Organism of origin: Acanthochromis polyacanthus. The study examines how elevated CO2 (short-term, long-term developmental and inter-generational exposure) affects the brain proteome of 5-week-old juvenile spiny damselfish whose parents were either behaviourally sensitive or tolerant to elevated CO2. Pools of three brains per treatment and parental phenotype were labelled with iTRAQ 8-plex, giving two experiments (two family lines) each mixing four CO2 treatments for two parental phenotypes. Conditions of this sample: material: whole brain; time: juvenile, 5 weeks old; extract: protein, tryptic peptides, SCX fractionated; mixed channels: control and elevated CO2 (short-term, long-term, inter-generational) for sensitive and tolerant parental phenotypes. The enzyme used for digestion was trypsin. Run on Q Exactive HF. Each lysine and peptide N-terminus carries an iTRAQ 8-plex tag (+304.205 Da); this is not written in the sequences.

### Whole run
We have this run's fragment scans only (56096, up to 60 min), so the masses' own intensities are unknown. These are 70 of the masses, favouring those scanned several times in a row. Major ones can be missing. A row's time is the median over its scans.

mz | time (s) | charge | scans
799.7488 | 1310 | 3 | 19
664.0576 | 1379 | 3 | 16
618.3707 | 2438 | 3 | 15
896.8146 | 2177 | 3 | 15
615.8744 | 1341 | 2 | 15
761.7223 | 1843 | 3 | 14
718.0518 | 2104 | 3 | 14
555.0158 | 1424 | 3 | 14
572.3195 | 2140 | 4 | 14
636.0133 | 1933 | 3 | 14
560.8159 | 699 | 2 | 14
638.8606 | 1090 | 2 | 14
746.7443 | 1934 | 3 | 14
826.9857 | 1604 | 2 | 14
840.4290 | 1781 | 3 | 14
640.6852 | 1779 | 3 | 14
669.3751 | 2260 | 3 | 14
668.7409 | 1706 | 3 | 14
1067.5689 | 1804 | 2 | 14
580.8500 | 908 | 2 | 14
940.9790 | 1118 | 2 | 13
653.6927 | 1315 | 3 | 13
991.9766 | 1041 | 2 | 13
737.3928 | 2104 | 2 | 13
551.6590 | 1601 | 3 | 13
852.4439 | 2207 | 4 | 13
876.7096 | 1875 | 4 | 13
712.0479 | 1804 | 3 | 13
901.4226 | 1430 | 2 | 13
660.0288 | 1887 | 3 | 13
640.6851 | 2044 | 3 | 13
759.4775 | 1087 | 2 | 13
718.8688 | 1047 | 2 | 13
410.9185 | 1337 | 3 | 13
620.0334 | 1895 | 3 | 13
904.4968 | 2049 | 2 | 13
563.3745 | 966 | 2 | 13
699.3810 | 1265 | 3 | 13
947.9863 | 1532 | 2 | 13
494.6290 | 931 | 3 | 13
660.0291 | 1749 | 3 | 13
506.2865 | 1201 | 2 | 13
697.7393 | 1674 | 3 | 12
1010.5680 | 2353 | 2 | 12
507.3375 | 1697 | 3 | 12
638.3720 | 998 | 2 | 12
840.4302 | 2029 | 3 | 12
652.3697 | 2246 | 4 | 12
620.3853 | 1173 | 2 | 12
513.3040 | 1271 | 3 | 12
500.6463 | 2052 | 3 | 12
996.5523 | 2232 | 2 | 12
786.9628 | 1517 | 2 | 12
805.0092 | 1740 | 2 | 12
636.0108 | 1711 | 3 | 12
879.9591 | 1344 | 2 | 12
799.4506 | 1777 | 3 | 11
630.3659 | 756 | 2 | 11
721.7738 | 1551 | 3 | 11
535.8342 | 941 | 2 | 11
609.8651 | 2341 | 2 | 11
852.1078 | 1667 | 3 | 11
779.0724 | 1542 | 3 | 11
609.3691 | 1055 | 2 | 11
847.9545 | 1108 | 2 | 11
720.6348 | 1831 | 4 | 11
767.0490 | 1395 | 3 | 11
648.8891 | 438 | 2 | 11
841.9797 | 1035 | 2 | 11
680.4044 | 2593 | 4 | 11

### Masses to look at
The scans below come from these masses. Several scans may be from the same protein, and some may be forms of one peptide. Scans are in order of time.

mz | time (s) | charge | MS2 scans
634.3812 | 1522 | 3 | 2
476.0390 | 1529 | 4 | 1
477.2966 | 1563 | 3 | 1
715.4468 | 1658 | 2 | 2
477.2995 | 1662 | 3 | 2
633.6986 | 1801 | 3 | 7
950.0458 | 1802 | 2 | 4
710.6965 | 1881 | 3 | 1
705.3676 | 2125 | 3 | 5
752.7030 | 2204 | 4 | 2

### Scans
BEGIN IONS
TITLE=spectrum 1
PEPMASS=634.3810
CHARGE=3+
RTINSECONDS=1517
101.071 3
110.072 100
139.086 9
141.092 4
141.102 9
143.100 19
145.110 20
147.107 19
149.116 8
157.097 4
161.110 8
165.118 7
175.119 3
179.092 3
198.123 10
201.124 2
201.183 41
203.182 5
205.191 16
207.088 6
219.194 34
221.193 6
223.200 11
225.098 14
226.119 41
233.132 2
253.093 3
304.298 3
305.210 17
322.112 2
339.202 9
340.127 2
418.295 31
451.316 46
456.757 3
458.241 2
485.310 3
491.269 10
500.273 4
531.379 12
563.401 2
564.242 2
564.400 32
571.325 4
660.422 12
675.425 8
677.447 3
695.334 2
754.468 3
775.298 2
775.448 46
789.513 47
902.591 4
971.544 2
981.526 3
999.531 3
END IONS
Marked peaks: 110.072 -> imm(H), 789.513 -> y(4), 775.448 -> b(4), 451.316 -> y(1), 226.119 -> internal PQ, 564.400 -> y(2), 418.295 -> b(1), 305.210 -> tag ion, 225.098 -> internal HS, 531.379 -> b(2), 660.422 -> b(3), 491.269 -> b(6)-H2O++, 198.123 -> internal PQ-CO, 339.202 -> internal LPQ, 675.425 -> y(3)-NH3, 207.088 -> internal HS-H2O, 500.273 -> b(6)++, 902.591 -> y(5), 253.093 -> internal DH, 981.526 -> b(6)-H2O, 999.531 -> b(6), 456.757 -> b(5)++, 101.071 -> imm(Q), 971.544 -> a(6), 340.127 -> internal DHS, 322.112 -> internal DHS-H2O, 201.124 -> internal SL
Match: ILEDHSLPQIK
ID confidence: 0.99
Source protein: Pyruvate dehydrogenase E1 component subunit beta (A0A3Q1G485)

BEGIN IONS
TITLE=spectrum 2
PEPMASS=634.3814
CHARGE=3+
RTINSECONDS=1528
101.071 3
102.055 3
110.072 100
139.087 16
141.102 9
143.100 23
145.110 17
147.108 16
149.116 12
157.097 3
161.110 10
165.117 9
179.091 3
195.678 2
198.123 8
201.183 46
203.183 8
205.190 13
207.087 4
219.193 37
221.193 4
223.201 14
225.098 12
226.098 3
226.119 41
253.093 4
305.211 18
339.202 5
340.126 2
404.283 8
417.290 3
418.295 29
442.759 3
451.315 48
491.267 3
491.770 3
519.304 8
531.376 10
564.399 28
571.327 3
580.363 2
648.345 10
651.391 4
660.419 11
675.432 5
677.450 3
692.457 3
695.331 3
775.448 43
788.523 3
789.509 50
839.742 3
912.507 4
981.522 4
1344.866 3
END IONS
Same precursor as scan 1 and at about the same time. Shared peaks include scan 1's b(1), b(2), b(3), b(4), y(1), y(2) and y(4).
Marked peaks: 110.072 -> imm(H), 789.509 -> y(4), 451.315 -> y(1), 775.448 -> b(4), 226.119 -> internal PQ, 418.295 -> b(1), 564.399 -> y(2), 305.211 -> tag ion, 225.098 -> internal HS, 660.419 -> b(3), 531.376 -> b(2), 198.123 -> internal PQ-CO, 339.202 -> internal LPQ, 675.432 -> y(3)-NH3, 981.522 -> b(6)-H2O, 253.093 -> internal DH, 207.087 -> internal HS-H2O, 912.507 -> b(5), 491.770 -> b(6)-H2O++ 13C, 102.055 -> imm(E), 226.098 -> internal HS 13C, 491.267 -> b(6)-H2O++, 101.071 -> imm(Q), 692.457 -> y(3), 340.126 -> internal DHS
Match: ILEDHSLPQIK
ID confidence: 0.99
Source protein: Pyruvate dehydrogenase E1 component subunit beta (A0A3Q1G485)

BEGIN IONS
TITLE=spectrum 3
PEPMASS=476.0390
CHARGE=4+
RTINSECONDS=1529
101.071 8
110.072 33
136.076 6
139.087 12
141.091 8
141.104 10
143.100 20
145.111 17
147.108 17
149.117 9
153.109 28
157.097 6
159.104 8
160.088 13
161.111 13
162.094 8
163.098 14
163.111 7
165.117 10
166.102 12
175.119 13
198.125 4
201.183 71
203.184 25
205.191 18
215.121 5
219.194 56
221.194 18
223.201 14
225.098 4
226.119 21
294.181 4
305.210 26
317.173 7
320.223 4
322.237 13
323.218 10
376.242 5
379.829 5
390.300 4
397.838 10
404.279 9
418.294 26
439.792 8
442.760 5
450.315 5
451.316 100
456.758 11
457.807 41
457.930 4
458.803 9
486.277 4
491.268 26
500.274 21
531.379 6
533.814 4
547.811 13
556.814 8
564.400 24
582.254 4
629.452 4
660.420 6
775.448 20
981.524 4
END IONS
The same neutral mass as scan 2, in a different charge state and at about the same time. Recurring here: scan 2's b(1), b(2), b(3), b(4), y(1) and y(2).
Marked peaks: 451.316 -> y(1), 110.072 -> imm(H), 491.268 -> b(6)-H2O++, 418.294 -> b(1), 305.210 -> tag ion, 564.400 -> y(2), 500.274 -> b(6)++, 775.448 -> b(4), 547.811 -> b(7)-H2O++, 456.758 -> b(5)++, 556.814 -> b(7)++, 101.071 -> imm(Q), 660.420 -> b(3), 531.379 -> b(2), 390.300 -> a(1), 981.524 -> b(6)-H2O
Match: ILEDHSLPQIK
ID confidence: 0.99
Source protein: Pyruvate dehydrogenase E1 component subunit beta (A0A3Q1G485)

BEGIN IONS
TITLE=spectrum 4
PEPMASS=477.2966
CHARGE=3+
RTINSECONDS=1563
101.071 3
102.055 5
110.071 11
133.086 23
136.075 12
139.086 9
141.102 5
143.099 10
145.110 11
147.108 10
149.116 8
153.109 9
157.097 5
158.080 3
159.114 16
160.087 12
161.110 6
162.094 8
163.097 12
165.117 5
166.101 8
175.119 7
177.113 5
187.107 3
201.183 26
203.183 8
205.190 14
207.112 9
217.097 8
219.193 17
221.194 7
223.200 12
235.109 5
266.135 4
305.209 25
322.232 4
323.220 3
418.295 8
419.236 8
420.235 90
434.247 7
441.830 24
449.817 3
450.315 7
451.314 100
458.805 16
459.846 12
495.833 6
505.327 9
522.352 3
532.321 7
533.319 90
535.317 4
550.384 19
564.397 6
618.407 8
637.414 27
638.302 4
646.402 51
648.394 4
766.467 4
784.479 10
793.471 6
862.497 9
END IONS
Marked peaks: 451.314 -> y(1), 420.235 -> b(1), 533.319 -> b(2), 646.402 -> b(3), 637.414 -> y(3), 305.209 -> tag ion, 550.384 -> y(2), 784.479 -> y(4), 862.497 -> b(5)-H2O, 505.327 -> a(2), 618.407 -> a(3), 793.471 -> b(4), 766.467 -> y(4)-H2O, 187.107 -> internal SV
Match: DIIFSVK
ID confidence: 0.90
Source protein: Pyruvate dehydrogenase E1 component subunit beta (A0A3Q1G485)

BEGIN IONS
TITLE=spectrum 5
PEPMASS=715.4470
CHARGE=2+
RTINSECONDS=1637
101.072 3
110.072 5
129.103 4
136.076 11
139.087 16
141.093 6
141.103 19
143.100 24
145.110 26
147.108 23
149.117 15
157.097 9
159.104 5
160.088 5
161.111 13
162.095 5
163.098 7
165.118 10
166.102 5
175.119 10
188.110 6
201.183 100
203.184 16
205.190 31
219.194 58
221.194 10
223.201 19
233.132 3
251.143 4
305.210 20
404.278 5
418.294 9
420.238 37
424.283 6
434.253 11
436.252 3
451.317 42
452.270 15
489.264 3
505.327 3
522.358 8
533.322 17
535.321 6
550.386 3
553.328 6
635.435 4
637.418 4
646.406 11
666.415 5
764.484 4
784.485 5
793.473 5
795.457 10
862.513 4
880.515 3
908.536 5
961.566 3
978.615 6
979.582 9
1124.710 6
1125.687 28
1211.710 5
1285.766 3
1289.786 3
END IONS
The same neutral mass as scan 4, at another charge. The peaks in common include that scan's b(1), b(2), b(3), b(4), y(1), y(2), y(3) and y(4).
Marked peaks: 451.317 -> y(1), 420.238 -> b(1), 305.210 -> tag ion, 533.322 -> b(2), 646.406 -> b(3), 979.582 -> b(6), 793.473 -> b(4), 784.485 -> y(4), 637.418 -> y(3), 505.327 -> a(2), 550.386 -> y(2), 961.566 -> b(6)-H2O
Match: DIIFSVK
ID confidence: 0.99
Source protein: Pyruvate dehydrogenase E1 component subunit beta (A0A3Q1G485)

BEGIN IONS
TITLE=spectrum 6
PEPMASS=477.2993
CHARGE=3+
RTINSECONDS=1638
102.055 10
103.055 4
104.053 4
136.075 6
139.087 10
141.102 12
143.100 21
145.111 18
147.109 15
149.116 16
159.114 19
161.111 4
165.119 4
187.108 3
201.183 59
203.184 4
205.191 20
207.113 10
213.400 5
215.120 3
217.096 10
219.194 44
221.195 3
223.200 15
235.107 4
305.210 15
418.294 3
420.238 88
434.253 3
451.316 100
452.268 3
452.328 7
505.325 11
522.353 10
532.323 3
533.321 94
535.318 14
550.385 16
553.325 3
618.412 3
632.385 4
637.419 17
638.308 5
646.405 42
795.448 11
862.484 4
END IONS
The same neutral mass as scan 5, in a different charge state and at about the same time. Recurring here: scan 5's b(1), b(2), b(3), y(1), y(2) and y(3).
Marked peaks: 451.316 -> y(1), 533.321 -> b(2), 420.238 -> b(1), 646.405 -> b(3), 159.114 -> internal SV-CO, 637.419 -> y(3), 550.385 -> y(2), 305.210 -> tag ion, 505.325 -> a(2), 217.096 -> internal FS-H2O, 207.113 -> internal FS-CO, 235.107 -> internal FS, 618.412 -> a(3), 187.108 -> internal SV
Match: DIIFSVK
ID confidence: 0.99
Source protein: Pyruvate dehydrogenase E1 component subunit beta (A0A3Q1G485)

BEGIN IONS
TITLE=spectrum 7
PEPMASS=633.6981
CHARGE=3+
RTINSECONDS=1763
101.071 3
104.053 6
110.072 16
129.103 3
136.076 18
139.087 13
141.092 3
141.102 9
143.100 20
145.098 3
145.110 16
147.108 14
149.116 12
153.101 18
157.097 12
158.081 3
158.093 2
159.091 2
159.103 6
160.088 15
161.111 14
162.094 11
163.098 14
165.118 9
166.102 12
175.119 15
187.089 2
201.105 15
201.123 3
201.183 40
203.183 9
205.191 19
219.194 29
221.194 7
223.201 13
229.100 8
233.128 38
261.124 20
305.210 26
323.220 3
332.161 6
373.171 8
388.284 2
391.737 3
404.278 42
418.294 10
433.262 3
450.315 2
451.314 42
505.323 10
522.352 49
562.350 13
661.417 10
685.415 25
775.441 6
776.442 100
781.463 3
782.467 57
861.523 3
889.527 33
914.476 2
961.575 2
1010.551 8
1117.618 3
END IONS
Marked peaks: 776.442 -> b(5), 782.467 -> y(4), 522.352 -> y(2), 404.278 -> b(1), 451.314 -> y(1), 233.128 -> internal PY-CO, 889.527 -> b(6), 305.210 -> tag ion, 685.415 -> y(3), 261.124 -> internal PY, 136.076 -> imm(Y), 201.105 -> internal PM-CO, 562.350 -> b(3), 157.097 -> internal GV, 661.417 -> b(4), 505.323 -> b(2), 373.171 -> internal TGVD, 229.100 -> internal PM, 1010.551 -> y(6), 104.053 -> imm(M), 332.161 -> internal PYA, 391.737 -> y(4)++, 1117.618 -> b(8), 129.103 -> internal GV-CO
Match: VTGVDIPMPYAK
ID confidence: 0.99
Source protein: Pyruvate dehydrogenase E1 component subunit beta (A0A3Q1G485)

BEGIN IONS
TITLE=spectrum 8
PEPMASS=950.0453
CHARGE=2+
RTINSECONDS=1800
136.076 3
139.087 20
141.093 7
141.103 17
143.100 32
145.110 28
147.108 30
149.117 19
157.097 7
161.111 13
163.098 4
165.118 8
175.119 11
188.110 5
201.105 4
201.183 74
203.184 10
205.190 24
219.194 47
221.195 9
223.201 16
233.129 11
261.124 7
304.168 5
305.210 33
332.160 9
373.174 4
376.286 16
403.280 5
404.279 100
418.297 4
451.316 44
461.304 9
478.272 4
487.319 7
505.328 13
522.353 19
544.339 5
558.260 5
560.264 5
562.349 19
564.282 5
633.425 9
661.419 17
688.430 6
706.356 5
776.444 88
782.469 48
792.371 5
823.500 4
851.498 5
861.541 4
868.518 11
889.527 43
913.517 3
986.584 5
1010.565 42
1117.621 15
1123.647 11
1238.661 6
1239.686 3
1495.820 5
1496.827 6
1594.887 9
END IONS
The same neutral mass as scan 7, at another charge. Recurring here: scan 7's b(4), b(5), b(6), b(8), y(1), y(2), y(4) and y(6).
Marked peaks: 404.279 -> b(1), 776.444 -> b(5), 782.469 -> y(4), 451.316 -> y(1), 889.527 -> b(6), 1010.565 -> y(6), 305.210 -> tag ion, 522.353 -> y(2), 562.349 -> b(3), 661.419 -> b(4), 376.286 -> a(1), 1117.621 -> b(8), 505.328 -> b(2), 233.129 -> internal PY-CO, 1123.647 -> y(7), 633.425 -> a(4), 332.160 -> internal PYA, 487.319 -> b(2)-H2O, 261.124 -> internal PY, 157.097 -> internal GV, 1496.827 -> y(11) 13C, 1238.661 -> y(8), 986.584 -> b(7), 1495.820 -> y(11), 544.339 -> b(3)-H2O, 913.517 -> y(5), 136.076 -> imm(Y)
Match: VTGVDIPMPYAK
ID confidence: 0.99
Source protein: Pyruvate dehydrogenase E1 component subunit beta (A0A3Q1G485)

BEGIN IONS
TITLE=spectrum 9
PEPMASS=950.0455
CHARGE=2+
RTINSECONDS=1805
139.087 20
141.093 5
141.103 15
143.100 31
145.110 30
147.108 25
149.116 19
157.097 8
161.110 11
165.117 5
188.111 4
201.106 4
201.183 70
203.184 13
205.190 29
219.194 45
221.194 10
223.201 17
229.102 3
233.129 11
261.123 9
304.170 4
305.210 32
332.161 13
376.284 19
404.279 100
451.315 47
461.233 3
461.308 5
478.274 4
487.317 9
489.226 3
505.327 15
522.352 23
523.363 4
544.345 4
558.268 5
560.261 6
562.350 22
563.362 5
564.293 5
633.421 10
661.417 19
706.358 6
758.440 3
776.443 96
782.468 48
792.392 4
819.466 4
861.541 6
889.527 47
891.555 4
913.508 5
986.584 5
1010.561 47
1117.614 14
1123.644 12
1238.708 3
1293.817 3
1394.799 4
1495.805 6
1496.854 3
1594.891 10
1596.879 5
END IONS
Same precursor as scan 8 and at about the same time. Shared peaks include that scan's b(8), y(1), y(2), y(4), y(5), y(6), y(7) and y(11).
Marked peaks: 404.279 -> b(1), 776.443 -> b(5), 782.468 -> y(4), 451.315 -> y(1), 889.527 -> b(6), 1010.561 -> y(6), 305.210 -> tag ion, 522.352 -> y(2), 562.350 -> b(3), 661.417 -> b(4), 376.284 -> a(1), 505.327 -> b(2), 1117.614 -> b(8), 332.161 -> internal PYA, 1123.644 -> y(7), 233.129 -> internal PY-CO, 633.421 -> a(4), 487.317 -> b(2)-H2O, 261.123 -> internal PY, 157.097 -> internal GV, 1495.805 -> y(11), 986.584 -> b(7), 913.508 -> y(5), 201.106 -> internal PM-CO, 229.102 -> internal PM
Match: VTGVDIPMPYAK
ID confidence: 0.99
Source protein: Pyruvate dehydrogenase E1 component subunit beta (A0A3Q1G485)

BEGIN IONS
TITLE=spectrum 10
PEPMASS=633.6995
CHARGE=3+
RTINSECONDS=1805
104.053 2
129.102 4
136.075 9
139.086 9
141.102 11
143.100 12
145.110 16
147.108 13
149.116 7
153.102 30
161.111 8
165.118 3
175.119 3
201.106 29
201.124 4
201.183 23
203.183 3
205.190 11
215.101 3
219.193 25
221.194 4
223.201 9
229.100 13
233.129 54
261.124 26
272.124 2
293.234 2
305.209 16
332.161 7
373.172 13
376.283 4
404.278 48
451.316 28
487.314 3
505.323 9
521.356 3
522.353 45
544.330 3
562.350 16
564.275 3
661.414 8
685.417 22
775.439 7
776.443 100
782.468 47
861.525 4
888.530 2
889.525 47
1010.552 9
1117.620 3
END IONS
The same neutral mass as scan 9, at another charge and at about the same time. The peaks in common include scan 9's b(4), b(5), b(6), b(8), y(1), y(2), y(4) and y(6).
Marked peaks: 776.443 -> b(5), 233.129 -> internal PY-CO, 404.278 -> b(1), 889.525 -> b(6), 782.468 -> y(4), 522.353 -> y(2), 201.106 -> internal PM-CO, 451.316 -> y(1), 261.124 -> internal PY, 685.417 -> y(3), 305.209 -> tag ion, 562.350 -> b(3), 229.100 -> internal PM, 373.172 -> internal TGVD, 136.075 -> imm(Y), 1010.552 -> y(6), 505.323 -> b(2), 661.414 -> b(4), 332.161 -> internal PYA, 861.525 -> a(6), 376.283 -> a(1), 1117.620 -> b(8), 544.330 -> b(3)-H2O, 215.101 -> internal VD, 487.314 -> b(2)-H2O, 272.124 -> internal GVD, 104.053 -> imm(M)
Match: VTGVDIPMPYAK
ID confidence: 0.99
Source protein: Pyruvate dehydrogenase E1 component subunit beta (A0A3Q1G485)

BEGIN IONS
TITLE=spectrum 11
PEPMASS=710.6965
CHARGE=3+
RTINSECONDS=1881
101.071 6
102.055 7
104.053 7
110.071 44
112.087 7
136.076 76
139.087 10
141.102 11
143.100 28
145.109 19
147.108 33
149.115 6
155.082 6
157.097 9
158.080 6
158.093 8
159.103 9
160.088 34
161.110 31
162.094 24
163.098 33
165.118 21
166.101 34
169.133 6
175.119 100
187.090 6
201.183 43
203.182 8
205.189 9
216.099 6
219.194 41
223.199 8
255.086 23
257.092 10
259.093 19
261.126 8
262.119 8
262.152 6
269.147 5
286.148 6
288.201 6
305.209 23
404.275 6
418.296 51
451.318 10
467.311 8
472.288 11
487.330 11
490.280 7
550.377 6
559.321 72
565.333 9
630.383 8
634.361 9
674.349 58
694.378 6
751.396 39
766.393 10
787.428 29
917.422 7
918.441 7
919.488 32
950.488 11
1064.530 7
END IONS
Marked peaks: 175.119 -> y(1), 136.076 -> imm(Y), 559.321 -> y(5), 674.349 -> y(6), 418.296 -> b(1), 751.396 -> b(4), 919.488 -> b(6), 787.428 -> y(7), 472.288 -> y(4), 950.488 -> y(8), 565.333 -> b(2), 262.119 -> internal FN, 158.093 -> y(1)-NH3, 112.087 -> imm(R-NH3), 1064.530 -> y(9), 102.055 -> imm(E), 104.053 -> imm(M), 694.378 -> b(3), 155.082 -> internal GP
Match: IM(+15.99)EGPAFNYLDSPVTR
ID confidence: 0.99
Source protein: Pyruvate dehydrogenase E1 component subunit beta (A0A3Q1G485)

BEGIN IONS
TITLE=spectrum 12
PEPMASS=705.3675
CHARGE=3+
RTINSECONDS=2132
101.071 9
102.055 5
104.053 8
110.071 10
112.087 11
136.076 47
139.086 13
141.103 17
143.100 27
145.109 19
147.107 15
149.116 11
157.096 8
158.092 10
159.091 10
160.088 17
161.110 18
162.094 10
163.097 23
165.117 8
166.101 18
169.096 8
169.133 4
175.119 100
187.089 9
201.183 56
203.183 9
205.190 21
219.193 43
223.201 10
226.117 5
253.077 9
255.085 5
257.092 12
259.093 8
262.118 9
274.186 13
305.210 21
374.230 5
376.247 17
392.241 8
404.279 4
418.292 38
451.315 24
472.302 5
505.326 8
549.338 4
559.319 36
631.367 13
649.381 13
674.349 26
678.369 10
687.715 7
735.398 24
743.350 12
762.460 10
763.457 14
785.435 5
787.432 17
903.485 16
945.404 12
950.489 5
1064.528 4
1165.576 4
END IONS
Compared with scan 11, this peptide measures about 15.99 Da lighter. The peaks in common include scan 11's b(1), y(1), y(5), y(6), y(7), y(8) and y(9). Moved by the same mass: scan 11's b(2) to 549.338, b(4) to 735.398, b(6) to 903.485.
Marked peaks: 175.119 -> y(1), 136.076 -> imm(Y), 418.292 -> b(1), 559.319 -> y(5), 674.349 -> y(6), 735.398 -> b(4), 305.210 -> tag ion, 787.432 -> y(7), 903.485 -> b(6), 112.087 -> imm(R-NH3), 158.092 -> y(1)-NH3, 678.369 -> b(3), 104.053 -> imm(M), 950.489 -> y(8), 226.117 -> internal GPA, 102.055 -> imm(E), 549.338 -> b(2), 1064.528 -> y(9)
Match: IMEGPAFNYLDSPVTR
ID confidence: 0.99
Source protein: Pyruvate dehydrogenase E1 component subunit beta (A0A3Q1G485)

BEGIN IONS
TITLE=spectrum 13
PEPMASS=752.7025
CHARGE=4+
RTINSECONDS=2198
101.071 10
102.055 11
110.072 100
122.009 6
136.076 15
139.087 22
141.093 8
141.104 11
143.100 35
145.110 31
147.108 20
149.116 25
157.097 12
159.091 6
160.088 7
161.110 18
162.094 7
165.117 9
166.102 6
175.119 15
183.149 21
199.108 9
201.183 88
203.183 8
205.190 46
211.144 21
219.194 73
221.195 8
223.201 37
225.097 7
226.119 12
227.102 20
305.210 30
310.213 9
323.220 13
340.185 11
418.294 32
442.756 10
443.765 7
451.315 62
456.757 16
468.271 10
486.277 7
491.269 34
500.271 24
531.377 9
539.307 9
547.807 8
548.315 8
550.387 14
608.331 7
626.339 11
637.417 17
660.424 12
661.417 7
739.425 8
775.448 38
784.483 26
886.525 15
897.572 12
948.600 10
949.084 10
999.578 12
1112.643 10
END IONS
Compared with scan 3, this peptide measures about 1106.65 Da heavier. Recurring here: that scan's b(1), b(2), b(3), b(4), b(5)++, b(6)++ and y(1).
Marked peaks: 110.072 -> imm(H), 451.315 -> y(1), 775.448 -> b(4), 491.269 -> b(6)-H2O++, 418.294 -> b(1), 305.210 -> tag ion, 784.483 -> y(4), 500.271 -> b(6)++, 637.417 -> y(3), 456.757 -> b(5)++, 886.525 -> internal PQIKD, 550.387 -> y(2), 999.578 -> b(12)++, 660.424 -> b(3), 897.572 -> y(5), 102.055 -> imm(E), 101.071 -> imm(Q), 1112.643 -> b(7), 948.600 -> y(11)++, 310.213 -> y(3)-H2O++, 531.377 -> b(2), 547.807 -> b(7)-H2O++, 661.417 -> internal IKD
Match: ILEDHSLPQIKDIIFSVK
ID confidence: 0.99
Source protein: Pyruvate dehydrogenase E1 component subunit beta (A0A3Q1G485)

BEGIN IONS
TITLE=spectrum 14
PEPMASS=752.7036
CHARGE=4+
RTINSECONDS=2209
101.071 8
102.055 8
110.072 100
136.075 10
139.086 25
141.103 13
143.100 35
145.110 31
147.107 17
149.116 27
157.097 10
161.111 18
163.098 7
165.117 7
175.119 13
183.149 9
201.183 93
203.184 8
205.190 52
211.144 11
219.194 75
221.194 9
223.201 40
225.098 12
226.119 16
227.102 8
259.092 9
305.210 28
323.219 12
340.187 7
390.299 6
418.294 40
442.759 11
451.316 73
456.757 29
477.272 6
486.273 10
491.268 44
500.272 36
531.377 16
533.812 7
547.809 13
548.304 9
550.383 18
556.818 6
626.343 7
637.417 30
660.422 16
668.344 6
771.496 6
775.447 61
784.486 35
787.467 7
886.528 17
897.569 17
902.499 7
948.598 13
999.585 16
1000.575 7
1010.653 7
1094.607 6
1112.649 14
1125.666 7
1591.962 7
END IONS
Same precursor as scan 13 and at about the same time. Shared peaks include scan 13's b(6)++, b(12)++, y(1), y(2), y(3), y(4), y(5) and y(11)++.
Marked peaks: 110.072 -> imm(H), 451.316 -> y(1), 775.447 -> b(4), 491.268 -> b(6)-H2O++, 418.294 -> b(1), 500.272 -> b(6)++, 784.486 -> y(4), 637.417 -> y(3), 456.757 -> b(5)++, 305.210 -> tag ion, 550.383 -> y(2), 886.528 -> internal PQIKD, 897.569 -> y(5), 660.422 -> b(3), 226.119 -> internal PQ, 999.585 -> b(12)++, 531.377 -> b(2), 1112.649 -> b(14)++, 948.598 -> y(11)++, 547.809 -> b(7)-H2O++, 225.098 -> internal HS, 211.144 -> internal LP, 183.149 -> internal LP-CO, 101.071 -> imm(Q), 102.055 -> imm(E), 1125.666 -> y(7), 1010.653 -> y(6), 771.496 -> internal PQIK, 1094.607 -> b(7)-H2O, 556.818 -> b(7)++, 390.299 -> a(1)
Match: ILEDHSLPQIKDIIFSVK
ID confidence: 0.99
Source protein: Pyruvate dehydrogenase E1 component subunit beta (A0A3Q1G485)

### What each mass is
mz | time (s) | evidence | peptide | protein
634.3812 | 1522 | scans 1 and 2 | ILEDHSLPQIK | Pyruvate dehydrogenase E1 component subunit beta (A0A3Q1G485)
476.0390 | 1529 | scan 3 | ILEDHSLPQIK | Pyruvate dehydrogenase E1 component subunit beta (A0A3Q1G485)
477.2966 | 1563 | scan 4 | DIIFSVK | Pyruvate dehydrogenase E1 component subunit beta (A0A3Q1G485)
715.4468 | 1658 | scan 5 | DIIFSVK | Pyruvate dehydrogenase E1 component subunit beta (A0A3Q1G485)
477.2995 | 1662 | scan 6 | DIIFSVK | Pyruvate dehydrogenase E1 component subunit beta (A0A3Q1G485)
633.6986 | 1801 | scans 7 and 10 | VTGVDIPMPYAK | Pyruvate dehydrogenase E1 component subunit beta (A0A3Q1G485)
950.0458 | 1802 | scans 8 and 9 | VTGVDIPMPYAK | Pyruvate dehydrogenase E1 component subunit beta (A0A3Q1G485)
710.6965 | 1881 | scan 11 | IM(+15.99)EGPAFNYLDSPVTR | Pyruvate dehydrogenase E1 component subunit beta (A0A3Q1G485)
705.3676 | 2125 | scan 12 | IMEGPAFNYLDSPVTR | Pyruvate dehydrogenase E1 component subunit beta (A0A3Q1G485)
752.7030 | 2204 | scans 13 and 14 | ILEDHSLPQIKDIIFSVK | Pyruvate dehydrogenase E1 component subunit beta (A0A3Q1G485)

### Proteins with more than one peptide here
- Scans 1, 2, 3, 4, 5, 6, 7, 8, 9, 10, 11, 12, 13 and 14: 5 peptides of Pyruvate dehydrogenase E1 component subunit beta (A0A3Q1G485). These scans cover residues 310-355 of its 360 residues.